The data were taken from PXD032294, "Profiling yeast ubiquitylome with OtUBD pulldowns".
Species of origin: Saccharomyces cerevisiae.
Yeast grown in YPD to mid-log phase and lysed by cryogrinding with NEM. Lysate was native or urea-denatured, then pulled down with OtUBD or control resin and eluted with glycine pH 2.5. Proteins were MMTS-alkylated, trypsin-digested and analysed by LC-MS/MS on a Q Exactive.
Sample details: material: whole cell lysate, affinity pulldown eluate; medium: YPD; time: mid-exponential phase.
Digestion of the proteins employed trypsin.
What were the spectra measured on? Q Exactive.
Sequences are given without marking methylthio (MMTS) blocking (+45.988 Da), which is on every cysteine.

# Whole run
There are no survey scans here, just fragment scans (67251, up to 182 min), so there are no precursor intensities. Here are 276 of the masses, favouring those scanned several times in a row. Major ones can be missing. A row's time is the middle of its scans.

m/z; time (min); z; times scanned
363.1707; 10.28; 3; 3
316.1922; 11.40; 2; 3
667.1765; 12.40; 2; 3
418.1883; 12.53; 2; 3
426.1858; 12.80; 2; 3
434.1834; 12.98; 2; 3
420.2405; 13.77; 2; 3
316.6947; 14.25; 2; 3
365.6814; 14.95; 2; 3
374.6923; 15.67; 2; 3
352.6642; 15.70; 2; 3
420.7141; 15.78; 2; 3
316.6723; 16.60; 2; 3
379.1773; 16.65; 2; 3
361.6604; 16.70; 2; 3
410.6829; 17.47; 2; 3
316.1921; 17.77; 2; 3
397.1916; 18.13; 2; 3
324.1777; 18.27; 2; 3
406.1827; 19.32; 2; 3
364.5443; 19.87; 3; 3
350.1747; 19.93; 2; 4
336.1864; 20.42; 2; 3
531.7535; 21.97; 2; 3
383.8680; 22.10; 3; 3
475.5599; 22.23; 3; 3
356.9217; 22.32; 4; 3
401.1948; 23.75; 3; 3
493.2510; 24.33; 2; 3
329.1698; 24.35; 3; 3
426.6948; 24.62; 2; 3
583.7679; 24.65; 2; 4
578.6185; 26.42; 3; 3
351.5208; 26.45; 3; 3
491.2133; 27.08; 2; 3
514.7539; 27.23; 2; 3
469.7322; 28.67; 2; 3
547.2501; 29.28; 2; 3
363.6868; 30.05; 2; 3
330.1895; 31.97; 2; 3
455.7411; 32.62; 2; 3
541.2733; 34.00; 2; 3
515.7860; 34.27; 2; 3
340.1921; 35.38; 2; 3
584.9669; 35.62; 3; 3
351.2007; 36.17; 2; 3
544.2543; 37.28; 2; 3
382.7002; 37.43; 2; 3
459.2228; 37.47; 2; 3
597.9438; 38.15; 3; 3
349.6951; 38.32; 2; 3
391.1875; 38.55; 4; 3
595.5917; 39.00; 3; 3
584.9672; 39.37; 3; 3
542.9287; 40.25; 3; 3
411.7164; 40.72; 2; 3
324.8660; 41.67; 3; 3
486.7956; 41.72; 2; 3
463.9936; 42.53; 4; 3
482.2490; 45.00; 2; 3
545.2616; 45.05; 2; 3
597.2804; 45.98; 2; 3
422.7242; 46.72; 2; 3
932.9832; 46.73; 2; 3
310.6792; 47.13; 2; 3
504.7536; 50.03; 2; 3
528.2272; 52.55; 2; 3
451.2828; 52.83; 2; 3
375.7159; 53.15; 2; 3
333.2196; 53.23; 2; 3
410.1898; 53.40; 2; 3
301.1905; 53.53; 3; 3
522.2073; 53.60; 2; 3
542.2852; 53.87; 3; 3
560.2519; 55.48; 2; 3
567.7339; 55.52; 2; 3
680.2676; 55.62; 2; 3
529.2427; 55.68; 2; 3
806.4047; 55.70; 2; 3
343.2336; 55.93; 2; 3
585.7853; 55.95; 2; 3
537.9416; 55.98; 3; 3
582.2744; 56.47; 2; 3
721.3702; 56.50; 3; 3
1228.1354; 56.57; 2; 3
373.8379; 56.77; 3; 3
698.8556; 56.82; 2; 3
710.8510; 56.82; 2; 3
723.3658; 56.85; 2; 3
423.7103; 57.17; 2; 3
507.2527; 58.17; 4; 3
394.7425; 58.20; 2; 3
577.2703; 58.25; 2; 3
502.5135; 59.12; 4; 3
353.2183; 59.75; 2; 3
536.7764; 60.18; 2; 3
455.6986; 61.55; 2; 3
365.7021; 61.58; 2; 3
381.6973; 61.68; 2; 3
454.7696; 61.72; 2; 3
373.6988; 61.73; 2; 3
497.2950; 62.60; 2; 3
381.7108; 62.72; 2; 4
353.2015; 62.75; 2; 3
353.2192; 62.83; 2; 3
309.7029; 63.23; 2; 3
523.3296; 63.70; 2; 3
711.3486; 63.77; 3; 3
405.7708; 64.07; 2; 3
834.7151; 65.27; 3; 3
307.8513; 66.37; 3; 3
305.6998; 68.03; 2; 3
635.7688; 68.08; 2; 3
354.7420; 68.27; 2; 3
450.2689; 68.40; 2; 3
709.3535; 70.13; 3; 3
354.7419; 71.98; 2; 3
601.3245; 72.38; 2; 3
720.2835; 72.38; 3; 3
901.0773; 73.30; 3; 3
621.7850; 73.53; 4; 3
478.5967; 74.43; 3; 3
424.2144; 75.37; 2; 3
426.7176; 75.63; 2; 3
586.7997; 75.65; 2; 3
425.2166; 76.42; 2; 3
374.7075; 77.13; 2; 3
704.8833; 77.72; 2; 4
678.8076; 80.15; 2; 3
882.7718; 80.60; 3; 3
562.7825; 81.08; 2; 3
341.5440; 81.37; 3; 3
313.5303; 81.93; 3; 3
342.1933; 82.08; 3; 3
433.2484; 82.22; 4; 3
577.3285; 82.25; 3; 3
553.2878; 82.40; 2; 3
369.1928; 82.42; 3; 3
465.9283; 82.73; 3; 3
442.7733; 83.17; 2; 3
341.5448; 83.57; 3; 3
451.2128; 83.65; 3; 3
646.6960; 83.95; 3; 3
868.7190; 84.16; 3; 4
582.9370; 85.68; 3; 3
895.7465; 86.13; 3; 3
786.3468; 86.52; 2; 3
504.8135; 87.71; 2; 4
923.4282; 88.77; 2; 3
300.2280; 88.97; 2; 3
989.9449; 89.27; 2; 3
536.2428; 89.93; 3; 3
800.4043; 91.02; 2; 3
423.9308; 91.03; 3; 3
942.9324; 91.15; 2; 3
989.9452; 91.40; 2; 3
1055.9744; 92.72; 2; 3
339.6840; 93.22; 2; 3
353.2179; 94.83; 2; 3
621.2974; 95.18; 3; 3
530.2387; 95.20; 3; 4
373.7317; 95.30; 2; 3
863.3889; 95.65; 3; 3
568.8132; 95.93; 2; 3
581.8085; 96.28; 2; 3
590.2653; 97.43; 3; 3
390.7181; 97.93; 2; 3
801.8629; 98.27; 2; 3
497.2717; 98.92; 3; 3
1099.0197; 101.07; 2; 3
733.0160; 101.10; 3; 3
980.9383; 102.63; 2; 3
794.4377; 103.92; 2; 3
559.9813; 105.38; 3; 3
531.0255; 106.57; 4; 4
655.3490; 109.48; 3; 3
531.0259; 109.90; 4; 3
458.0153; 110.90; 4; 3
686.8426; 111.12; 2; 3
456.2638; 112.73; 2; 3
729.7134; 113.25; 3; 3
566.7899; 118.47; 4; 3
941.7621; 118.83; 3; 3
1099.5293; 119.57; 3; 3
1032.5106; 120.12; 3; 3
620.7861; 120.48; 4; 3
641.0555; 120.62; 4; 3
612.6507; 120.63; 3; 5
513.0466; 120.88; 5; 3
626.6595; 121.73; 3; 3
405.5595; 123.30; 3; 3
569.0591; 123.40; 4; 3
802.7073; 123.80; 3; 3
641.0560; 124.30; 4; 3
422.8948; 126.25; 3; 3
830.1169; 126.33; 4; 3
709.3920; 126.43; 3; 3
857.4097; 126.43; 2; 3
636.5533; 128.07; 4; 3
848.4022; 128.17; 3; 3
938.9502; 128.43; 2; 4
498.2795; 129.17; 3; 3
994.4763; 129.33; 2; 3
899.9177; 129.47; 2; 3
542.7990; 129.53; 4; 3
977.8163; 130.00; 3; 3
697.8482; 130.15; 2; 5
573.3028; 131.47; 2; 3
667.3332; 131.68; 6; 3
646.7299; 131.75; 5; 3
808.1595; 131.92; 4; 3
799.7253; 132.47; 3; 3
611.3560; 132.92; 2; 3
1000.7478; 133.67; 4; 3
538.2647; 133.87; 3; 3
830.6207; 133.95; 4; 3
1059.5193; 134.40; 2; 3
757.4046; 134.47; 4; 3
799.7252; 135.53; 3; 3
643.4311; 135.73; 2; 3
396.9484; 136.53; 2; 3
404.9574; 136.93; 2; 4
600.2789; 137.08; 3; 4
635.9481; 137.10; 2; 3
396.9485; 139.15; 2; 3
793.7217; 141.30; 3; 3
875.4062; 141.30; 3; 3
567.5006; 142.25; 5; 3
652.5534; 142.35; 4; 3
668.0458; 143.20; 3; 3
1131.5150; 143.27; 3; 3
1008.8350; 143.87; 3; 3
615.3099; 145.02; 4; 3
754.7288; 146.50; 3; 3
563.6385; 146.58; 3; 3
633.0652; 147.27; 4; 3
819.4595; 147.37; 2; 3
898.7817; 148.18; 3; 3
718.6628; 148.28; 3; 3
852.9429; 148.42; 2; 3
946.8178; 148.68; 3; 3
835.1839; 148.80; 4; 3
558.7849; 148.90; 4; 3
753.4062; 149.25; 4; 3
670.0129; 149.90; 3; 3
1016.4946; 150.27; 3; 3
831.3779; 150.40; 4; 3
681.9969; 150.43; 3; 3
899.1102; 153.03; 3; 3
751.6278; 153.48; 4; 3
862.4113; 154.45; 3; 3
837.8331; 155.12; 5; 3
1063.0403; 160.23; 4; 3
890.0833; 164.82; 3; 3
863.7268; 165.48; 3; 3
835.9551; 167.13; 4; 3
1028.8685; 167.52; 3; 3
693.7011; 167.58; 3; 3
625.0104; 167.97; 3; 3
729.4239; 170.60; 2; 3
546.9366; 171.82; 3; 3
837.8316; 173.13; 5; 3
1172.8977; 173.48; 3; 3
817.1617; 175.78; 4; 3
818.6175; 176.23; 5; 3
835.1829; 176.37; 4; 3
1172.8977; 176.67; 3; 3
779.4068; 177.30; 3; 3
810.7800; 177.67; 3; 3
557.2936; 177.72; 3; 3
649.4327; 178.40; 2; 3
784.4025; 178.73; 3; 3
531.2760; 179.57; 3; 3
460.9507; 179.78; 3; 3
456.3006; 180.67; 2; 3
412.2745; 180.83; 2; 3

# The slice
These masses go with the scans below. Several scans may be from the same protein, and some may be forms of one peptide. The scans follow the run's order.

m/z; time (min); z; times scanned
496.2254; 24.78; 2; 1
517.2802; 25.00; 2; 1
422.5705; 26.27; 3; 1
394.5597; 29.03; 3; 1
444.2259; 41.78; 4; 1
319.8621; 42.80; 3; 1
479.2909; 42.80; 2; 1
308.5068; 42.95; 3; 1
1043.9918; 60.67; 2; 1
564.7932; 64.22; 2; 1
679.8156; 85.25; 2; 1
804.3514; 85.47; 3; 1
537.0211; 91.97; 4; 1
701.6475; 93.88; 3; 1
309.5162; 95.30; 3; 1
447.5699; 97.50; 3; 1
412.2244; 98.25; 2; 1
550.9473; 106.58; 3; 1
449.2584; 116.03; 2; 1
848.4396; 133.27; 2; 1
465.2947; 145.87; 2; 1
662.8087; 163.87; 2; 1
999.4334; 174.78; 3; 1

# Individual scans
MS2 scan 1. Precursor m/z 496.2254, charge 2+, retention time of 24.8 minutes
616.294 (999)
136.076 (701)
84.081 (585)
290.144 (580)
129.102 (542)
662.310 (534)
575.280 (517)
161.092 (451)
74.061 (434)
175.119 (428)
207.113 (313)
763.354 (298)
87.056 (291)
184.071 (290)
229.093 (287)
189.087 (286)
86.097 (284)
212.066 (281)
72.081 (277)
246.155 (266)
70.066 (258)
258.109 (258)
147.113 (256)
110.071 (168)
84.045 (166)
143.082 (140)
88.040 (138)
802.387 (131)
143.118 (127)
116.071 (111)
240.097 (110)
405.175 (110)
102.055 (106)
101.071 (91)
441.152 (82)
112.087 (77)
Peak labels:
175.119 y1
290.144 y2
405.175 y3
575.280 y5
662.310 y6
763.354 y7
229.093 b2
212.066 b2-NH3
87.056 a1
74.061 immonium T
86.097 immonium L/I
88.040 immonium D
112.087 immonium R-NH3
ID: NNTSGIDDR (0.99)

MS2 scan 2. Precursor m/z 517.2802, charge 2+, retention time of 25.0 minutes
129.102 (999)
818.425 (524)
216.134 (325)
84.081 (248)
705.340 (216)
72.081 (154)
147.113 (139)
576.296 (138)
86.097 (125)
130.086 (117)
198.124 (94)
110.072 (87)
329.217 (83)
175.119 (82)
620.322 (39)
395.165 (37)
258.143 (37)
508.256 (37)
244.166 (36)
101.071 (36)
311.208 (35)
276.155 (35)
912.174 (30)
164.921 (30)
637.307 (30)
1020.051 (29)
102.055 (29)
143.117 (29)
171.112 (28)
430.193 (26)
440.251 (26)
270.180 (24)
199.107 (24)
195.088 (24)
Peak labels:
147.113 y1
276.155 y2
576.296 y5
705.340 y6
818.425 y7
216.134 b2
329.217 b3
129.102 y1-H2O
130.086 y1-NH3
258.143 y2-H2O
198.124 b2-H2O
199.107 b2-NH3
311.208 b3-H2O
440.251 b4-H2O
430.193 ESNV internal
72.081 immonium V
84.081 immonium K-NH3
86.097 immonium L/I
102.055 immonium E
ID: SKIESNVEK (0.98)

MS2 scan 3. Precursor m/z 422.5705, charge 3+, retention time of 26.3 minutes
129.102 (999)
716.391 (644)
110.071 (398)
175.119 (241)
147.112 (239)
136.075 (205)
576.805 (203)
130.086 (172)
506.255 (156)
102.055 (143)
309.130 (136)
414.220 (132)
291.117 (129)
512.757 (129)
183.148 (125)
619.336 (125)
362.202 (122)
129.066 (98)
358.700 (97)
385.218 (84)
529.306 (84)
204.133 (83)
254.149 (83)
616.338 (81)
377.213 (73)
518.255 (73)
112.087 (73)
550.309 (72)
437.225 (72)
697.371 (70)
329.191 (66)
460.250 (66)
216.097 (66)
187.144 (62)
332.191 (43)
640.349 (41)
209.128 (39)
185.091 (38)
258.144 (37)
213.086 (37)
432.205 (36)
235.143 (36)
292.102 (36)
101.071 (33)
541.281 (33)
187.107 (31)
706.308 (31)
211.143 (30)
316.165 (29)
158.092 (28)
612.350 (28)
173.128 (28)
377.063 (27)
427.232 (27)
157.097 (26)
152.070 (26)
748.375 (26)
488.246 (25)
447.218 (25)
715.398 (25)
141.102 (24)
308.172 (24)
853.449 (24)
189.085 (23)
Peak labels:
175.119 y1
377.213 y3
506.255 y4
619.336 y5
716.391 y6
358.700 y6++
853.449 y7
427.232 y7++
512.757 y9++
576.805 y10++
550.309 b5
158.092 y1-NH3
488.246 y4-H2O
141.102 b3-H2O++
309.130 GNH internal
437.225 KGNH internal
102.055 immonium E
110.071 immonium H
112.087 immonium R-NH3
ID: LKGNHPIETTR (0.99)

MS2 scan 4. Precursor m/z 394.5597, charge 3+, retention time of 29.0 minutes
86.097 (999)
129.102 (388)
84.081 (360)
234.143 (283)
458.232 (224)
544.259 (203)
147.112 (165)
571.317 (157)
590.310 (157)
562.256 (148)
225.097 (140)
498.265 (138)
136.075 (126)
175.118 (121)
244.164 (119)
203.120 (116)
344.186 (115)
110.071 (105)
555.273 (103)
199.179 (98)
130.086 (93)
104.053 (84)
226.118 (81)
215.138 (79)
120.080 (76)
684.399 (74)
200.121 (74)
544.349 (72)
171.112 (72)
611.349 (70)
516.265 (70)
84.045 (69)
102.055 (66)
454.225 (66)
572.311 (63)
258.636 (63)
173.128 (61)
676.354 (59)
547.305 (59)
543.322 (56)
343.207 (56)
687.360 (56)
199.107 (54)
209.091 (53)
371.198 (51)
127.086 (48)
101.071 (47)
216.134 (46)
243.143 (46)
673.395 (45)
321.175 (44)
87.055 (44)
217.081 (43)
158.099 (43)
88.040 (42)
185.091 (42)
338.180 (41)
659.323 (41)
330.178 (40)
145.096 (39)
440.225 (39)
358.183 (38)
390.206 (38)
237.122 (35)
Peak labels:
147.112 y1
234.143 y2
371.198 y3
458.232 y4
571.317 y5
684.399 y6
243.143 b2
330.178 b3
498.265 b5
611.349 b6
129.102 y1-H2O
130.086 y1-NH3
216.134 y2-H2O
440.225 y4-H2O
226.118 b2-NH3
87.055 a1
338.180 ISH internal
84.081 immonium K-NH3
86.097 immonium L/I
110.071 immonium H
ID: NKSPALISHSK (0.99)

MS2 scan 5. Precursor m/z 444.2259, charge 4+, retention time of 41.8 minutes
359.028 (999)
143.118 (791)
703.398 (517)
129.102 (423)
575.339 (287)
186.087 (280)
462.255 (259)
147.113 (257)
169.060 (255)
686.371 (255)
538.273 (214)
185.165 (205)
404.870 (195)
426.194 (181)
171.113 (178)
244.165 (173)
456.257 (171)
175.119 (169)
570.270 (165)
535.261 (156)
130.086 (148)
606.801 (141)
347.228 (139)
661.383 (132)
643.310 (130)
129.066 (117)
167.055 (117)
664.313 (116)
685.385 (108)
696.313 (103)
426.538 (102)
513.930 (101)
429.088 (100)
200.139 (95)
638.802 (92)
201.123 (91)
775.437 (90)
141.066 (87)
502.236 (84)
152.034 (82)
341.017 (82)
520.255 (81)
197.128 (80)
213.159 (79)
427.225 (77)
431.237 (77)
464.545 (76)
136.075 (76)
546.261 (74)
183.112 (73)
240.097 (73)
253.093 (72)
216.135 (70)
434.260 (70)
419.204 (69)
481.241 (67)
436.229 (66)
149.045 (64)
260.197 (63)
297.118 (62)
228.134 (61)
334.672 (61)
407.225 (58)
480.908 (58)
Peak labels:
175.119 y1
520.255 y4
570.270 y10++
638.802 y11++
696.313 y12++
464.545 y12+++
502.236 y13+++
535.261 y14+++
171.113 b2
456.257 y4-CH4SO
426.194 y7-H2O++
538.273 y10-CH4SO++
606.801 y11-CH4SO++
664.313 y12-CH4SO++
143.118 a2
ID: GLVLDHGGRHPDM(ox)PTR (0.90)

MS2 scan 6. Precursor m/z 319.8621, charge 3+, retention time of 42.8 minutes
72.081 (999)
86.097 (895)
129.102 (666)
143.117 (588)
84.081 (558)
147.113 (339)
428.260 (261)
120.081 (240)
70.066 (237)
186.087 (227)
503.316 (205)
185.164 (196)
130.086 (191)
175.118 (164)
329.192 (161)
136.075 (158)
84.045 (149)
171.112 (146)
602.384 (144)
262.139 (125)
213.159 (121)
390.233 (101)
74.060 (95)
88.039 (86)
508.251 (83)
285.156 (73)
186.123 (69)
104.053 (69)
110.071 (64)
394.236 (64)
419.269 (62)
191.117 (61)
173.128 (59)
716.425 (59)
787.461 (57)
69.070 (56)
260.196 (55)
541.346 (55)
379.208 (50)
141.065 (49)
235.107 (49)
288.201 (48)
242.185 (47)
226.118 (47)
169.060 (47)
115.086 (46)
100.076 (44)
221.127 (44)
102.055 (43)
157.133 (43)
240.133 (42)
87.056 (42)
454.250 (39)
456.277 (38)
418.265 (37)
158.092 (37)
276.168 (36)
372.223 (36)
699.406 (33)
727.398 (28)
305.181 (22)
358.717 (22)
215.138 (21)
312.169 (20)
Peak labels:
147.113 y1
74.060 y1++
262.139 y2
390.233 y3
503.316 y4
602.384 y5
716.425 y6
358.717 y6++
787.461 y7
394.236 y7++
171.112 b2
129.102 y1-H2O
130.086 y1-NH3
372.223 y3-H2O
699.406 y6-NH3
143.117 a2
158.092 AN-CO internal
185.164 VL-CO internal
186.087 AN internal
213.159 VL internal
242.185 LK internal
285.156 VAN internal
456.277 VLKD internal
72.081 immonium V
84.081 immonium K-NH3
86.097 immonium L/I
87.056 immonium N
88.039 immonium D
ID: AVANVLKDK (0.99)

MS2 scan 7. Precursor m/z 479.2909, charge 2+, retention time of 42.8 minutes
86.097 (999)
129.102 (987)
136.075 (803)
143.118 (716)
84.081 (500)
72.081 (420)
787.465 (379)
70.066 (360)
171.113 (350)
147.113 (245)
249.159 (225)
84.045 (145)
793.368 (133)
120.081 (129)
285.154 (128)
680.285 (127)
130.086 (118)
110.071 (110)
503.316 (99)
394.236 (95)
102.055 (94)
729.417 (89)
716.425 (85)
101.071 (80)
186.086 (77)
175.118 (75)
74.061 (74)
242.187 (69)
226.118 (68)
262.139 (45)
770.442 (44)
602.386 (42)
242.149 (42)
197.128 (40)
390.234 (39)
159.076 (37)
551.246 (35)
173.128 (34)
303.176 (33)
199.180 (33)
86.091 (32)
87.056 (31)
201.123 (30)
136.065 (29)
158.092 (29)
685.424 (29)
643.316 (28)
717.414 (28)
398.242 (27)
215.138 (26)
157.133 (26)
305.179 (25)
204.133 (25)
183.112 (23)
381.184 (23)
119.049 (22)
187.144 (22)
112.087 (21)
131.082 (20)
Same neutral mass as scan 6, in a different charge state and at about the same time. Shared peaks include that scan's y1, y2, y3, y4, y5, y6, y7 and y7++.
Peak labels:
147.113 y1
262.139 y2
390.234 y3
503.316 y4
602.386 y5
716.425 y6
787.465 y7
394.236 y7++
171.113 b2
242.149 b3
129.102 y1-H2O
130.086 y1-NH3
770.442 y7-NH3
143.118 a2
158.092 AN-CO internal
186.086 AN internal
242.187 LK internal
285.154 VAN internal
72.081 immonium V
84.081 immonium K-NH3
86.097 immonium L/I
87.056 immonium N
ID: AVANVLKDK (0.99)

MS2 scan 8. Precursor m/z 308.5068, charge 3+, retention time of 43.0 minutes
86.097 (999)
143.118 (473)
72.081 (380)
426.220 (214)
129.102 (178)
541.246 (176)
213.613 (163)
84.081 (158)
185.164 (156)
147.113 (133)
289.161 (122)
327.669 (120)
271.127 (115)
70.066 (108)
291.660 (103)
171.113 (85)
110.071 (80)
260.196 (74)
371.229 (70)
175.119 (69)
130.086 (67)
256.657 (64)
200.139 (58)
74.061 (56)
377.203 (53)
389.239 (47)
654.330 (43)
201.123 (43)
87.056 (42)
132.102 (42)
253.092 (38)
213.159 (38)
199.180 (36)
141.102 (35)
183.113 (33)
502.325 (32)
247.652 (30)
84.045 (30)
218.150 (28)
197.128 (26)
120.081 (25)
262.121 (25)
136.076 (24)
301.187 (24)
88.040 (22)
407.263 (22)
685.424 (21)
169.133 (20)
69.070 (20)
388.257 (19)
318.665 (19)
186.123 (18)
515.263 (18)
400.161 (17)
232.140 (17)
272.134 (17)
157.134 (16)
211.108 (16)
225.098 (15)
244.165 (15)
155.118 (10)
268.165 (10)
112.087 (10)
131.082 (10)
Against scan 5, this peptide measures about 850.38 Da lighter. Recurring here: that scan's b2 and y1. Moved by the same mass, divided by the ion's charge: that scan's y11++ to 213.613 (y4++ here), y12++ to 271.127 (y5++ here).
Peak labels:
175.119 y1
232.140 y2
289.161 y3
426.220 y4
213.613 y4++
541.246 y5
271.127 y5++
654.330 y6
327.669 y6++
377.203 y7++
171.113 b2
272.134 y3-NH3
262.121 y5-H2O++
318.665 y6-H2O++
143.118 a2
185.164 LV-CO internal
213.159 LV internal
225.098 DH-CO internal
253.092 DH internal
72.081 immonium V
86.097 immonium L/I
88.040 immonium D
110.071 immonium H
112.087 immonium R-NH3
ID: GLVLDHGGR (0.99)

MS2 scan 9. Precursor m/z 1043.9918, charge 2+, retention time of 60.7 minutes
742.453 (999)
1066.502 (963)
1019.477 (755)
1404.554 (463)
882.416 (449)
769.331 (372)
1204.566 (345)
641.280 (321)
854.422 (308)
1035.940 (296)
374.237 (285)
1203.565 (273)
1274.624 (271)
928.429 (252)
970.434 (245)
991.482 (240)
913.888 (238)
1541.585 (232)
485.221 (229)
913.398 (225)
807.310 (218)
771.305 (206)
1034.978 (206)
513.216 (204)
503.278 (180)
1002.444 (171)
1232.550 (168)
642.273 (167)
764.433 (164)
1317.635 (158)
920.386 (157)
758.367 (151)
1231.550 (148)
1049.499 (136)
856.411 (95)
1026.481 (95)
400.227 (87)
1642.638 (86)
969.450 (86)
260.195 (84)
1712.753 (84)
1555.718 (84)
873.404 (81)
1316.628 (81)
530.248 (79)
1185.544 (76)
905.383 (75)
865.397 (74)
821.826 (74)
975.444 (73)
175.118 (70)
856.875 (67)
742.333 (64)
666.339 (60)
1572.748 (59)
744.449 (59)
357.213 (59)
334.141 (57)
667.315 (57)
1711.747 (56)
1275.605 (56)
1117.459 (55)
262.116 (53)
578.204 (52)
Peak labels: none
ID: not identified

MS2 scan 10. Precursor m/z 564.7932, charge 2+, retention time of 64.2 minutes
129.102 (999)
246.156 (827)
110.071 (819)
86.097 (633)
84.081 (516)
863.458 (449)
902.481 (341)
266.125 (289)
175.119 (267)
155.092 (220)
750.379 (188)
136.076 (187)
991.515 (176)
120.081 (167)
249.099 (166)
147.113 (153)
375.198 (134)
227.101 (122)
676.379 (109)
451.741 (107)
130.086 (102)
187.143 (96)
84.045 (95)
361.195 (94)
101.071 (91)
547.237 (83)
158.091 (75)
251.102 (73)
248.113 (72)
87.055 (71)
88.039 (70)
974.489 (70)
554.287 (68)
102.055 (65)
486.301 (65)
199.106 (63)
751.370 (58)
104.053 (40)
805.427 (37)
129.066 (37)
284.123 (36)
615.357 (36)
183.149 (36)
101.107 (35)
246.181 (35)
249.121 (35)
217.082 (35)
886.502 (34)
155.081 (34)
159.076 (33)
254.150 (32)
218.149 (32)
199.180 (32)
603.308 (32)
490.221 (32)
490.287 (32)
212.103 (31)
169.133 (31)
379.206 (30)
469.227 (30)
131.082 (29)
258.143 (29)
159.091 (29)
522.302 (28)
Peak labels:
175.119 y1
246.156 y2
375.198 y3
490.221 y4
603.308 y5
750.379 y6
863.458 y7
991.515 y8
266.125 b2
379.206 b3
158.091 y1-NH3
974.489 y8-NH3
248.113 b2-H2O
249.099 b2-NH3
361.195 b3-H2O
469.227 b8-NH3++
84.045 immonium E-H2O
86.097 immonium L/I
88.039 immonium D
101.071 immonium Q
102.055 immonium E
110.071 immonium H
120.081 immonium F
ID: HQIFLDEAR (0.99)

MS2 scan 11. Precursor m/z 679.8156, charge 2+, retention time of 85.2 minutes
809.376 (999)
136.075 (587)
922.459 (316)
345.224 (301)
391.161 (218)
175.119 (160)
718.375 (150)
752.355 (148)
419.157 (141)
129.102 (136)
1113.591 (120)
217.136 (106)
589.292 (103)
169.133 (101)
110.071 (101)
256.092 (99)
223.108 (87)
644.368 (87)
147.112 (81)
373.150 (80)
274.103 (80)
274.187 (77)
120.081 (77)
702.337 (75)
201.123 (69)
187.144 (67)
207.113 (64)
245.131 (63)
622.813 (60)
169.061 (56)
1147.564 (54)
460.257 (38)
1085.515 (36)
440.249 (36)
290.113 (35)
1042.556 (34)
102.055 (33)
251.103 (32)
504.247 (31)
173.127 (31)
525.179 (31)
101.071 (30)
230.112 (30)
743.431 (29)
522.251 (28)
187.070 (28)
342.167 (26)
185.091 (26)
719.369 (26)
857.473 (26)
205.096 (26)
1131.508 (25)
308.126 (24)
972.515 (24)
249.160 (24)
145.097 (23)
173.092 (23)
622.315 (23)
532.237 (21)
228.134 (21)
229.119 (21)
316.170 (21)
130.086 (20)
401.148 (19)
Peak labels:
175.119 y1
345.224 y3
589.292 y5
752.355 y6
809.376 y7
922.459 y8
1085.515 y9
187.070 b2
274.103 b3
169.061 b2-H2O
256.092 b3-H2O
419.157 b4-H2O
532.237 b5-H2O
102.055 a1
223.108 SY-CO internal
251.103 SY internal
290.113 GSY-H2O internal
308.126 GSY internal
136.075 immonium Y
ID: EGSYLGYEDGIR (0.99)

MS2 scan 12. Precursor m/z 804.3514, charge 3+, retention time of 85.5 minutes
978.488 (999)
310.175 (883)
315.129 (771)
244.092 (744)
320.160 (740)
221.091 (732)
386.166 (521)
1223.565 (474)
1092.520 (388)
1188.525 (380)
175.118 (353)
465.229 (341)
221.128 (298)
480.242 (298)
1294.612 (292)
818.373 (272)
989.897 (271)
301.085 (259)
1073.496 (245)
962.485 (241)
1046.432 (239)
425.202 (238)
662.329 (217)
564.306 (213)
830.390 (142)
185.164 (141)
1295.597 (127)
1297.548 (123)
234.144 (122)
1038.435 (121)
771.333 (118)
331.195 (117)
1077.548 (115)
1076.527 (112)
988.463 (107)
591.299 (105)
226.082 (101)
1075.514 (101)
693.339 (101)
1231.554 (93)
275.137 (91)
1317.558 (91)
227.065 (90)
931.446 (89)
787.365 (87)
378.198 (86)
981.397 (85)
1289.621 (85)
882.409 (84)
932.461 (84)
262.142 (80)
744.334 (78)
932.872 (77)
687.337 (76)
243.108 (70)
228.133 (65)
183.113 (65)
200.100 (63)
Peak labels:
234.144 y2
378.198 y4
465.229 y5
693.339 y7
830.390 y8
1073.496 y10
1188.525 y11
1317.558 y12
932.872 y17++
989.897 y18++
1046.432 y19++
221.091 b2
320.160 b3
ID: YGVINDDSTEEN(deam)GWHEVSGSSK (0.99)

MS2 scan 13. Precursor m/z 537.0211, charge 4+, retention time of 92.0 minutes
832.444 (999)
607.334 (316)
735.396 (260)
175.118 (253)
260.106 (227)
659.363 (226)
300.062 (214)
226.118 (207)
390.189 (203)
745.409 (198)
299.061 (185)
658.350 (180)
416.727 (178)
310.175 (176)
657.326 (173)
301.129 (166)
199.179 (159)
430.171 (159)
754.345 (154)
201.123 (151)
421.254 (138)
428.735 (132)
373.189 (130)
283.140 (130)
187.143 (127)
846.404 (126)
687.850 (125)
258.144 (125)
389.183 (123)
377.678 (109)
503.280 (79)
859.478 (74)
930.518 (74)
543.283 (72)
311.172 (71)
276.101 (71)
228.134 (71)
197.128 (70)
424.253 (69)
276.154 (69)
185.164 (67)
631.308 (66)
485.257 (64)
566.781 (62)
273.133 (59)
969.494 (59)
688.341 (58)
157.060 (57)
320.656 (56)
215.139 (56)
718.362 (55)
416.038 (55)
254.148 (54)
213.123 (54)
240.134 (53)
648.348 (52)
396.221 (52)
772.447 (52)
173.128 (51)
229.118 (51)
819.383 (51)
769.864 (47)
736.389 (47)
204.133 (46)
Peak labels:
175.118 y1
421.254 y3
607.334 y4
735.396 y5
832.444 y6
416.727 y6++
969.494 y7
485.257 y7++
566.781 y8++
631.308 y9++
687.850 y10++
543.283 b4
657.326 b5
769.864 b12++
718.362 y5-NH3
320.656 b5-NH3++
754.345 b6-NH3
377.678 b6-NH3++
430.171 EYH internal
ID: KREENNLEYHPQWFVR (0.99)

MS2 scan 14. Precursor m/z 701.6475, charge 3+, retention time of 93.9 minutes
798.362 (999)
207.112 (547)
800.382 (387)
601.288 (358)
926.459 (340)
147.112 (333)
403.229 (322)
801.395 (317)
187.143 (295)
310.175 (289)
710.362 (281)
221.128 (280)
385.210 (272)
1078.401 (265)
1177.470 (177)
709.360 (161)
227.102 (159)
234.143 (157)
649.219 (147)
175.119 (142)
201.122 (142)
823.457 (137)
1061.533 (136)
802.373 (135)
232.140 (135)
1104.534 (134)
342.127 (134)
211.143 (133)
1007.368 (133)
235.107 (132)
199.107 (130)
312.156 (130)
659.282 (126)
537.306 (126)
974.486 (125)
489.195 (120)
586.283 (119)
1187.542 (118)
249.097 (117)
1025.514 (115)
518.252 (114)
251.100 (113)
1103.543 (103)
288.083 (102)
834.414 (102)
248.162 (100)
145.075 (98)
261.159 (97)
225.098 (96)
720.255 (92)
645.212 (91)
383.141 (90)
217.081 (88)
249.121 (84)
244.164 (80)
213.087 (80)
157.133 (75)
Peak labels:
147.112 y1
310.175 y2
586.283 y4
798.362 y6
926.459 y7
235.107 b2
649.219 b5
720.255 b6
1007.368 b9
1078.401 b10
1177.470 b11
207.112 a2
342.127 PDE internal
489.195 PDEF internal
ID: SFQHCATADAVKPDEFYK (0.99)

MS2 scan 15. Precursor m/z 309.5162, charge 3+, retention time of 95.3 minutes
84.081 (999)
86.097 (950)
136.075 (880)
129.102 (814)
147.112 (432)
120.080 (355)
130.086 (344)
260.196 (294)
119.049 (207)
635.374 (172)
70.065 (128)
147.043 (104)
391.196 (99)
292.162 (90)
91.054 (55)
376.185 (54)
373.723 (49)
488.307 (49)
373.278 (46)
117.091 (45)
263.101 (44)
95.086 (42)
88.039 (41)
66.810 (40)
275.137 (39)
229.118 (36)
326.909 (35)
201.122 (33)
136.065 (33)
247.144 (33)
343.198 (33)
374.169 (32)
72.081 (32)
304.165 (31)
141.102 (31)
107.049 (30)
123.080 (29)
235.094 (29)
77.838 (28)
Peak labels:
147.112 y1
260.196 y2
373.278 y3
488.307 y4
635.374 y5
292.162 b2
129.102 y1-H2O
130.086 y1-NH3
373.723 y6-NH3++
275.137 b2-NH3
201.122 DL-CO internal
229.118 DL internal
263.101 FD internal
376.185 FDL internal
391.196 KFD internal
84.081 immonium K-NH3
86.097 immonium L/I
88.039 immonium D
120.080 immonium F
136.075 immonium Y
ID: YKFDLLK (0.99)

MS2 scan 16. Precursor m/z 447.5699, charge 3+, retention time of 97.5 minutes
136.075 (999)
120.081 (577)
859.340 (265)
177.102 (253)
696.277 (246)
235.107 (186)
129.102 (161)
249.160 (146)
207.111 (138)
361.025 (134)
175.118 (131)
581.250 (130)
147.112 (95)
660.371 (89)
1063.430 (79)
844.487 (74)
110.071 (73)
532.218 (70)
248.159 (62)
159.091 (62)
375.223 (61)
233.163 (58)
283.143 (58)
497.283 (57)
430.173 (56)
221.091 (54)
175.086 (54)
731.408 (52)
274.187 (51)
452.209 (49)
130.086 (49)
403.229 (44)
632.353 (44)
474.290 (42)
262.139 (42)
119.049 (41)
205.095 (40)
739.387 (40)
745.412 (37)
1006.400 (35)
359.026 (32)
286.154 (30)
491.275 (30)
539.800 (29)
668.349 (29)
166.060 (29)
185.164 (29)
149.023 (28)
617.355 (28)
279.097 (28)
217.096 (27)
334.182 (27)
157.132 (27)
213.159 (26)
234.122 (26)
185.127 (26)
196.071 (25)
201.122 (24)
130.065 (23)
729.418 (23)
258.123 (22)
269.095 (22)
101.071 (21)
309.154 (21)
Peak labels:
175.118 y1
274.187 y2
403.229 y3
617.355 y5
745.412 y6
844.487 y7
491.275 y8++
539.800 y9++
235.107 a2
101.071 immonium Q
110.071 immonium H
120.081 immonium F
ID: DFPHVQTLEVR (0.99)

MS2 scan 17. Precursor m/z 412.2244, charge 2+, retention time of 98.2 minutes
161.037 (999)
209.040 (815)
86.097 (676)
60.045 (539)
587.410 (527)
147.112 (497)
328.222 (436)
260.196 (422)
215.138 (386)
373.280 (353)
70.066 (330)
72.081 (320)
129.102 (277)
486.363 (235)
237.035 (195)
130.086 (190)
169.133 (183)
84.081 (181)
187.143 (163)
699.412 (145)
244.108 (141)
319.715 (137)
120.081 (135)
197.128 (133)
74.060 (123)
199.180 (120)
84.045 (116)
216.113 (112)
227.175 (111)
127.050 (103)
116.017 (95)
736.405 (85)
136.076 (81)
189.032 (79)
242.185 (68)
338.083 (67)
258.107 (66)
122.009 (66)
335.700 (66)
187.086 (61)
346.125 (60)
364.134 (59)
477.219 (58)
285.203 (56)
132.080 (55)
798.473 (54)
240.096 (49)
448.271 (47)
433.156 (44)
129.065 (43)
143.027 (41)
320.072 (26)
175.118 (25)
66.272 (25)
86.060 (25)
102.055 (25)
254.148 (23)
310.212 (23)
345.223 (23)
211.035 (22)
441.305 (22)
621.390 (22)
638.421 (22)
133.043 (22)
Peak labels:
147.112 y1
260.196 y2
373.280 y3
486.363 y4
587.410 y5
736.405 y6
237.035 b2
338.083 b3
129.102 y1-H2O
130.086 y1-NH3
242.185 y2-H2O
285.203 y5-H2O++
320.072 b3-H2O
433.156 b4-H2O
60.045 a1
209.040 a2
187.143 TI-CO internal
197.128 TI-H2O internal
199.180 IL-CO internal
215.138 TI internal
227.175 IL internal
310.212 TIL-H2O internal
328.222 TIL internal
346.125 CTI-H2O internal
364.134 CTI internal
441.305 TILI internal
477.219 CTIL internal
74.060 immonium T
84.081 immonium K-NH3
86.097 immonium L/I
ID: SCTILIK (0.99)

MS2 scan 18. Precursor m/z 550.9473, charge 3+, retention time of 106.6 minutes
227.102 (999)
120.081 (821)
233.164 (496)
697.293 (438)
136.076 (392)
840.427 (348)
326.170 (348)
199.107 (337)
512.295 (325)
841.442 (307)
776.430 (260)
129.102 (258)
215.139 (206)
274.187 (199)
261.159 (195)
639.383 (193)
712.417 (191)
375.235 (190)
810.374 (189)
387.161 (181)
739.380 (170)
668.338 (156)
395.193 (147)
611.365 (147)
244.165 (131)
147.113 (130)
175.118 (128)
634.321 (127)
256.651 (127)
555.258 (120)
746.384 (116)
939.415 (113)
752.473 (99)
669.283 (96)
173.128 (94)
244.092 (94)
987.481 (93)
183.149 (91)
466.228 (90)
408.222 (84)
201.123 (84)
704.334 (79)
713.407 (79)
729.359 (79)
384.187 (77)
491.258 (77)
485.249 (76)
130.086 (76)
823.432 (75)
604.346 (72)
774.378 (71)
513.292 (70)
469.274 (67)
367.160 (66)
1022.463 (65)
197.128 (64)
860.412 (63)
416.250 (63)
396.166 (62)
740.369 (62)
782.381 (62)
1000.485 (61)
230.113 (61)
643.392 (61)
Peak labels:
175.118 y1
375.235 y3
512.295 y4
256.651 y4++
611.365 y5
712.417 y6
841.442 y7
387.161 b3
697.293 b5
810.374 b6
939.415 b7
823.432 y7-H2O
1022.463 b8-H2O
782.381 a6
120.081 immonium F
136.076 immonium Y
ID: RDDYFLETVHSLR (0.99)

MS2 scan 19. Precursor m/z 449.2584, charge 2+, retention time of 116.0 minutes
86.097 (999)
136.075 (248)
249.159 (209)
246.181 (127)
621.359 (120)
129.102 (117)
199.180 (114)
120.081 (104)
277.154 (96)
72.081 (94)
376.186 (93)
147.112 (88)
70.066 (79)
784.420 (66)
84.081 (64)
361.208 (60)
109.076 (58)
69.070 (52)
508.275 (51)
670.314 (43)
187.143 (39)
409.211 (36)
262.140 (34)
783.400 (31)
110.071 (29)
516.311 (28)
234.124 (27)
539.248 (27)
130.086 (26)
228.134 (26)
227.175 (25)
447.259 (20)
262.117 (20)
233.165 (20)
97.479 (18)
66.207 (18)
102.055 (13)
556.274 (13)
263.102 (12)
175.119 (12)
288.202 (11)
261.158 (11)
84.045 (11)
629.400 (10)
Peak labels:
147.112 y1
246.181 y2
361.208 y3
508.275 y4
621.359 y5
784.420 y6
277.154 b2
129.102 y1-H2O
130.086 y1-NH3
249.159 a2
233.165 LF-CO internal
261.158 LF internal
263.102 FD internal
376.186 LFD internal
539.248 YLFD internal
72.081 immonium V
84.081 immonium K-NH3
86.097 immonium L/I
120.081 immonium F
136.075 immonium Y
ID: IYLFDVK (0.99)

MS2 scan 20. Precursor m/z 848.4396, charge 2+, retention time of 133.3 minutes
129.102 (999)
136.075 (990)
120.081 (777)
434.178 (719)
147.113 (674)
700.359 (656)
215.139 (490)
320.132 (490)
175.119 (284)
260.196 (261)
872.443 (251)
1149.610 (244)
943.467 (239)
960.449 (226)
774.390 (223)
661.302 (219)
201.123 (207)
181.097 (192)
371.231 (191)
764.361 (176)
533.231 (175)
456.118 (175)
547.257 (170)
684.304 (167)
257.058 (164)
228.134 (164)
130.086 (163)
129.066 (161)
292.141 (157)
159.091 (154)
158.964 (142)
Peak labels:
147.113 y1
260.196 y2
1149.610 y10
320.132 b3
434.178 b4
547.257 b5
661.302 b6
774.390 b7
960.449 b9
129.102 y1-H2O
130.086 y1-NH3
371.231 y3-H2O
292.141 a3
228.134 NL internal
136.075 immonium Y
ID: (pyro)-QAHNLNLGEYALELK (0.99)

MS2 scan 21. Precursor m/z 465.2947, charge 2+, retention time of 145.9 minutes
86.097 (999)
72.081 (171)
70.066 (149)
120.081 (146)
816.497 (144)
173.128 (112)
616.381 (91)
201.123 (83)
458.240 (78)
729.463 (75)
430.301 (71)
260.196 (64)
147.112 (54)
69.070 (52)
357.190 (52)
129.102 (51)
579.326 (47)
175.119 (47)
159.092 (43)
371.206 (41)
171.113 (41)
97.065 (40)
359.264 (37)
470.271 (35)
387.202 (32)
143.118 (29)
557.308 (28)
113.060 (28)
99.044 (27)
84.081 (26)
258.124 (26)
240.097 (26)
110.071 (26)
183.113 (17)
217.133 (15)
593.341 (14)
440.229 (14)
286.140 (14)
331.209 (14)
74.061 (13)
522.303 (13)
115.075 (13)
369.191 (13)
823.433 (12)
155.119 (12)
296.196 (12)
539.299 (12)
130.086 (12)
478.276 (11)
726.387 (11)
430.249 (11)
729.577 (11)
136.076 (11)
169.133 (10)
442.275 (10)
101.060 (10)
Peak labels:
147.112 y1
260.196 y2
359.264 y3
430.301 y4
616.381 y5
729.463 y6
816.497 y7
201.123 b2
129.102 y1-H2O
130.086 y1-NH3
183.113 b2-H2O
296.196 b3-H2O
173.128 a2
143.118 AV-CO internal
171.113 AV internal
258.124 WA internal
357.190 WAV internal
369.191 SLW-H2O internal
371.206 LWA internal
387.202 SLW internal
458.240 SLWA internal
72.081 immonium V
84.081 immonium K-NH3
86.097 immonium L/I
159.092 immonium W
ID: ISLWAVLK (0.99)

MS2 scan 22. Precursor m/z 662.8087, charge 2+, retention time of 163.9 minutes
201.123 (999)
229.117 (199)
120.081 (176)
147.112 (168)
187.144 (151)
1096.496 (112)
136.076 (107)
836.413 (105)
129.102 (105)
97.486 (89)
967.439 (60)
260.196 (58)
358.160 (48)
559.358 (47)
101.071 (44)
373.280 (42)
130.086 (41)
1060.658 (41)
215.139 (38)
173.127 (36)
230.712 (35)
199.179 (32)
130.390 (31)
Peak labels:
147.112 y1
260.196 y2
373.280 y3
559.358 y4
836.413 y6
1096.496 y8
229.117 b2
358.160 b3
129.102 y1-H2O
130.086 y1-NH3
201.123 a2
101.071 immonium Q
ID: DIEMCQWLLK (0.99)

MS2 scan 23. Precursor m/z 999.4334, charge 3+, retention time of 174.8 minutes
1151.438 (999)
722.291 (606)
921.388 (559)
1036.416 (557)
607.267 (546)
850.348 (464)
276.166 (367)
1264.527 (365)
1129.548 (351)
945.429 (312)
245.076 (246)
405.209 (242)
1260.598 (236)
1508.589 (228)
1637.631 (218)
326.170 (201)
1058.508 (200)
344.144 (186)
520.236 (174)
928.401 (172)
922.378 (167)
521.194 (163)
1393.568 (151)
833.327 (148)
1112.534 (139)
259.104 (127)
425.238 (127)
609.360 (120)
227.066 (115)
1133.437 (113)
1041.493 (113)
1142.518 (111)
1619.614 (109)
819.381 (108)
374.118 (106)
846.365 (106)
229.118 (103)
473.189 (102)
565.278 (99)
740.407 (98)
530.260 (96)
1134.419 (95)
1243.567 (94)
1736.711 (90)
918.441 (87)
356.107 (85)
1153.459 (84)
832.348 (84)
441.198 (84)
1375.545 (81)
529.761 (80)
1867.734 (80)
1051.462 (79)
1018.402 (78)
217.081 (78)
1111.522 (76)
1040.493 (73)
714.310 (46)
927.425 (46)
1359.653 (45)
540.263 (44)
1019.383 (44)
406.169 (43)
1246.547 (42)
Peak labels:
276.166 y2
405.209 y3
520.236 y4
607.267 y5
722.291 y6
850.348 y7
921.388 y8
1036.416 y9
1151.438 y10
1264.527 y11
1393.568 y12
1508.589 y13
1637.631 y14
1736.711 y15
1867.734 y16
259.104 b3
406.169 b4
521.194 b5
846.365 b8
945.429 b9
1058.508 b10
1129.548 b11
1260.598 b12
1359.653 b13
832.348 y7-H2O
833.327 y7-NH3
1018.402 y9-H2O
1019.383 y9-NH3
1133.437 y10-H2O
1134.419 y10-NH3
1375.545 y12-H2O
1619.614 y14-H2O
714.310 b7-NH3
927.425 b9-H2O
928.401 b9-NH3
1040.493 b10-H2O
1041.493 b10-NH3
1111.522 b11-H2O
1112.534 b11-NH3
1243.567 b12-NH3
217.081 ED-CO internal
227.066 ED-H2O internal
229.118 LD internal
245.076 ED internal
326.170 DPL internal
344.144 VED internal
356.107 EDE-H2O internal
374.118 EDE internal
425.238 PLDV internal
441.198 DPLD internal
473.189 VEDE internal
609.360 PLDVLA internal
ID: NSGFDPLDVLAMVEDELDDAQDSDETR (0.99)

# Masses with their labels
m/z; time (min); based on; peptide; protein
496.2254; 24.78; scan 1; NNTSGIDDR; UBP3
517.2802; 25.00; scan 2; SKIESNVEK; OSH2
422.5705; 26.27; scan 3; LKGNHPIETTR; OSH2
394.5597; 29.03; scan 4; NKSPALISHSK; OSH2
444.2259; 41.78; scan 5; GLVLDHGGRHPDM(ox)PTR; CCT6
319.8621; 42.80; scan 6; AVANVLKDK; CCT6
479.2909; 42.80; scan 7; AVANVLKDK; CCT6
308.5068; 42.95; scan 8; GLVLDHGGR; CCT6
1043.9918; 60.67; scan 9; unknown; -
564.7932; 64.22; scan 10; HQIFLDEAR; NTH1 (or a close relative)
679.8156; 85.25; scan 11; EGSYLGYEDGIR; OSH2
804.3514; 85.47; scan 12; YGVINDDSTEEN(deam)GWHEVSGSSK; UBP3
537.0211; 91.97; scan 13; KREENNLEYHPQWFVR; OSH2
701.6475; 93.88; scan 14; SFQHCATADAVKPDEFYK; UBP3
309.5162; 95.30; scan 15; YKFDLLK; TRS130
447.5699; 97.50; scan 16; DFPHVQTLEVR; TRS130
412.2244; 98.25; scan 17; SCTILIK; CCT6
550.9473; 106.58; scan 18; RDDYFLETVHSLR; OSH2
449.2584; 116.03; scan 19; IYLFDVK; TEX1
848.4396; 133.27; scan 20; (pyro)-QAHNLNLGEYALELK; TRS130
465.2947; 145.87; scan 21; ISLWAVLK; OSH2
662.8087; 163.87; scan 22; DIEMCQWLLK; OSH2
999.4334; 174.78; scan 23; NSGFDPLDVLAMVEDELDDAQDSDETR; CCT6

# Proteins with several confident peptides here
- Scans 1, 12 and 14: 3 peptides of Ubiquitin carboxyl-terminal hydrolase 3 (UBP3, Q01477). These scans cover residues 550-567, 656-677 and 834-842 of its 912 residues.
- Scans 2, 3, 4, 11, 13, 18, 21 and 22: 8 peptides of Oxysterol-binding protein homolog 2 (OSH2, Q12451). These scans cover residues 161-173, 219-228, 366-376, 408-418, 795-803, 872-883, 896-903 and 1235-1250 of its 1283 residues.
- Scans 5, 6, 7, 8, 17 and 23: 5 peptides of T-complex protein 1 subunit zeta (CCT6, P39079). These scans cover residues 212-227, 375-381, 401-409 and 461-487 of its 546 residues.
- Scans 15, 16 and 20: 3 peptides of Trafficking protein particle complex II-specific subunit 130 (TRS130, Q03660). These scans cover residues 145-155, 387-393 and 663-677 of its 1102 residues.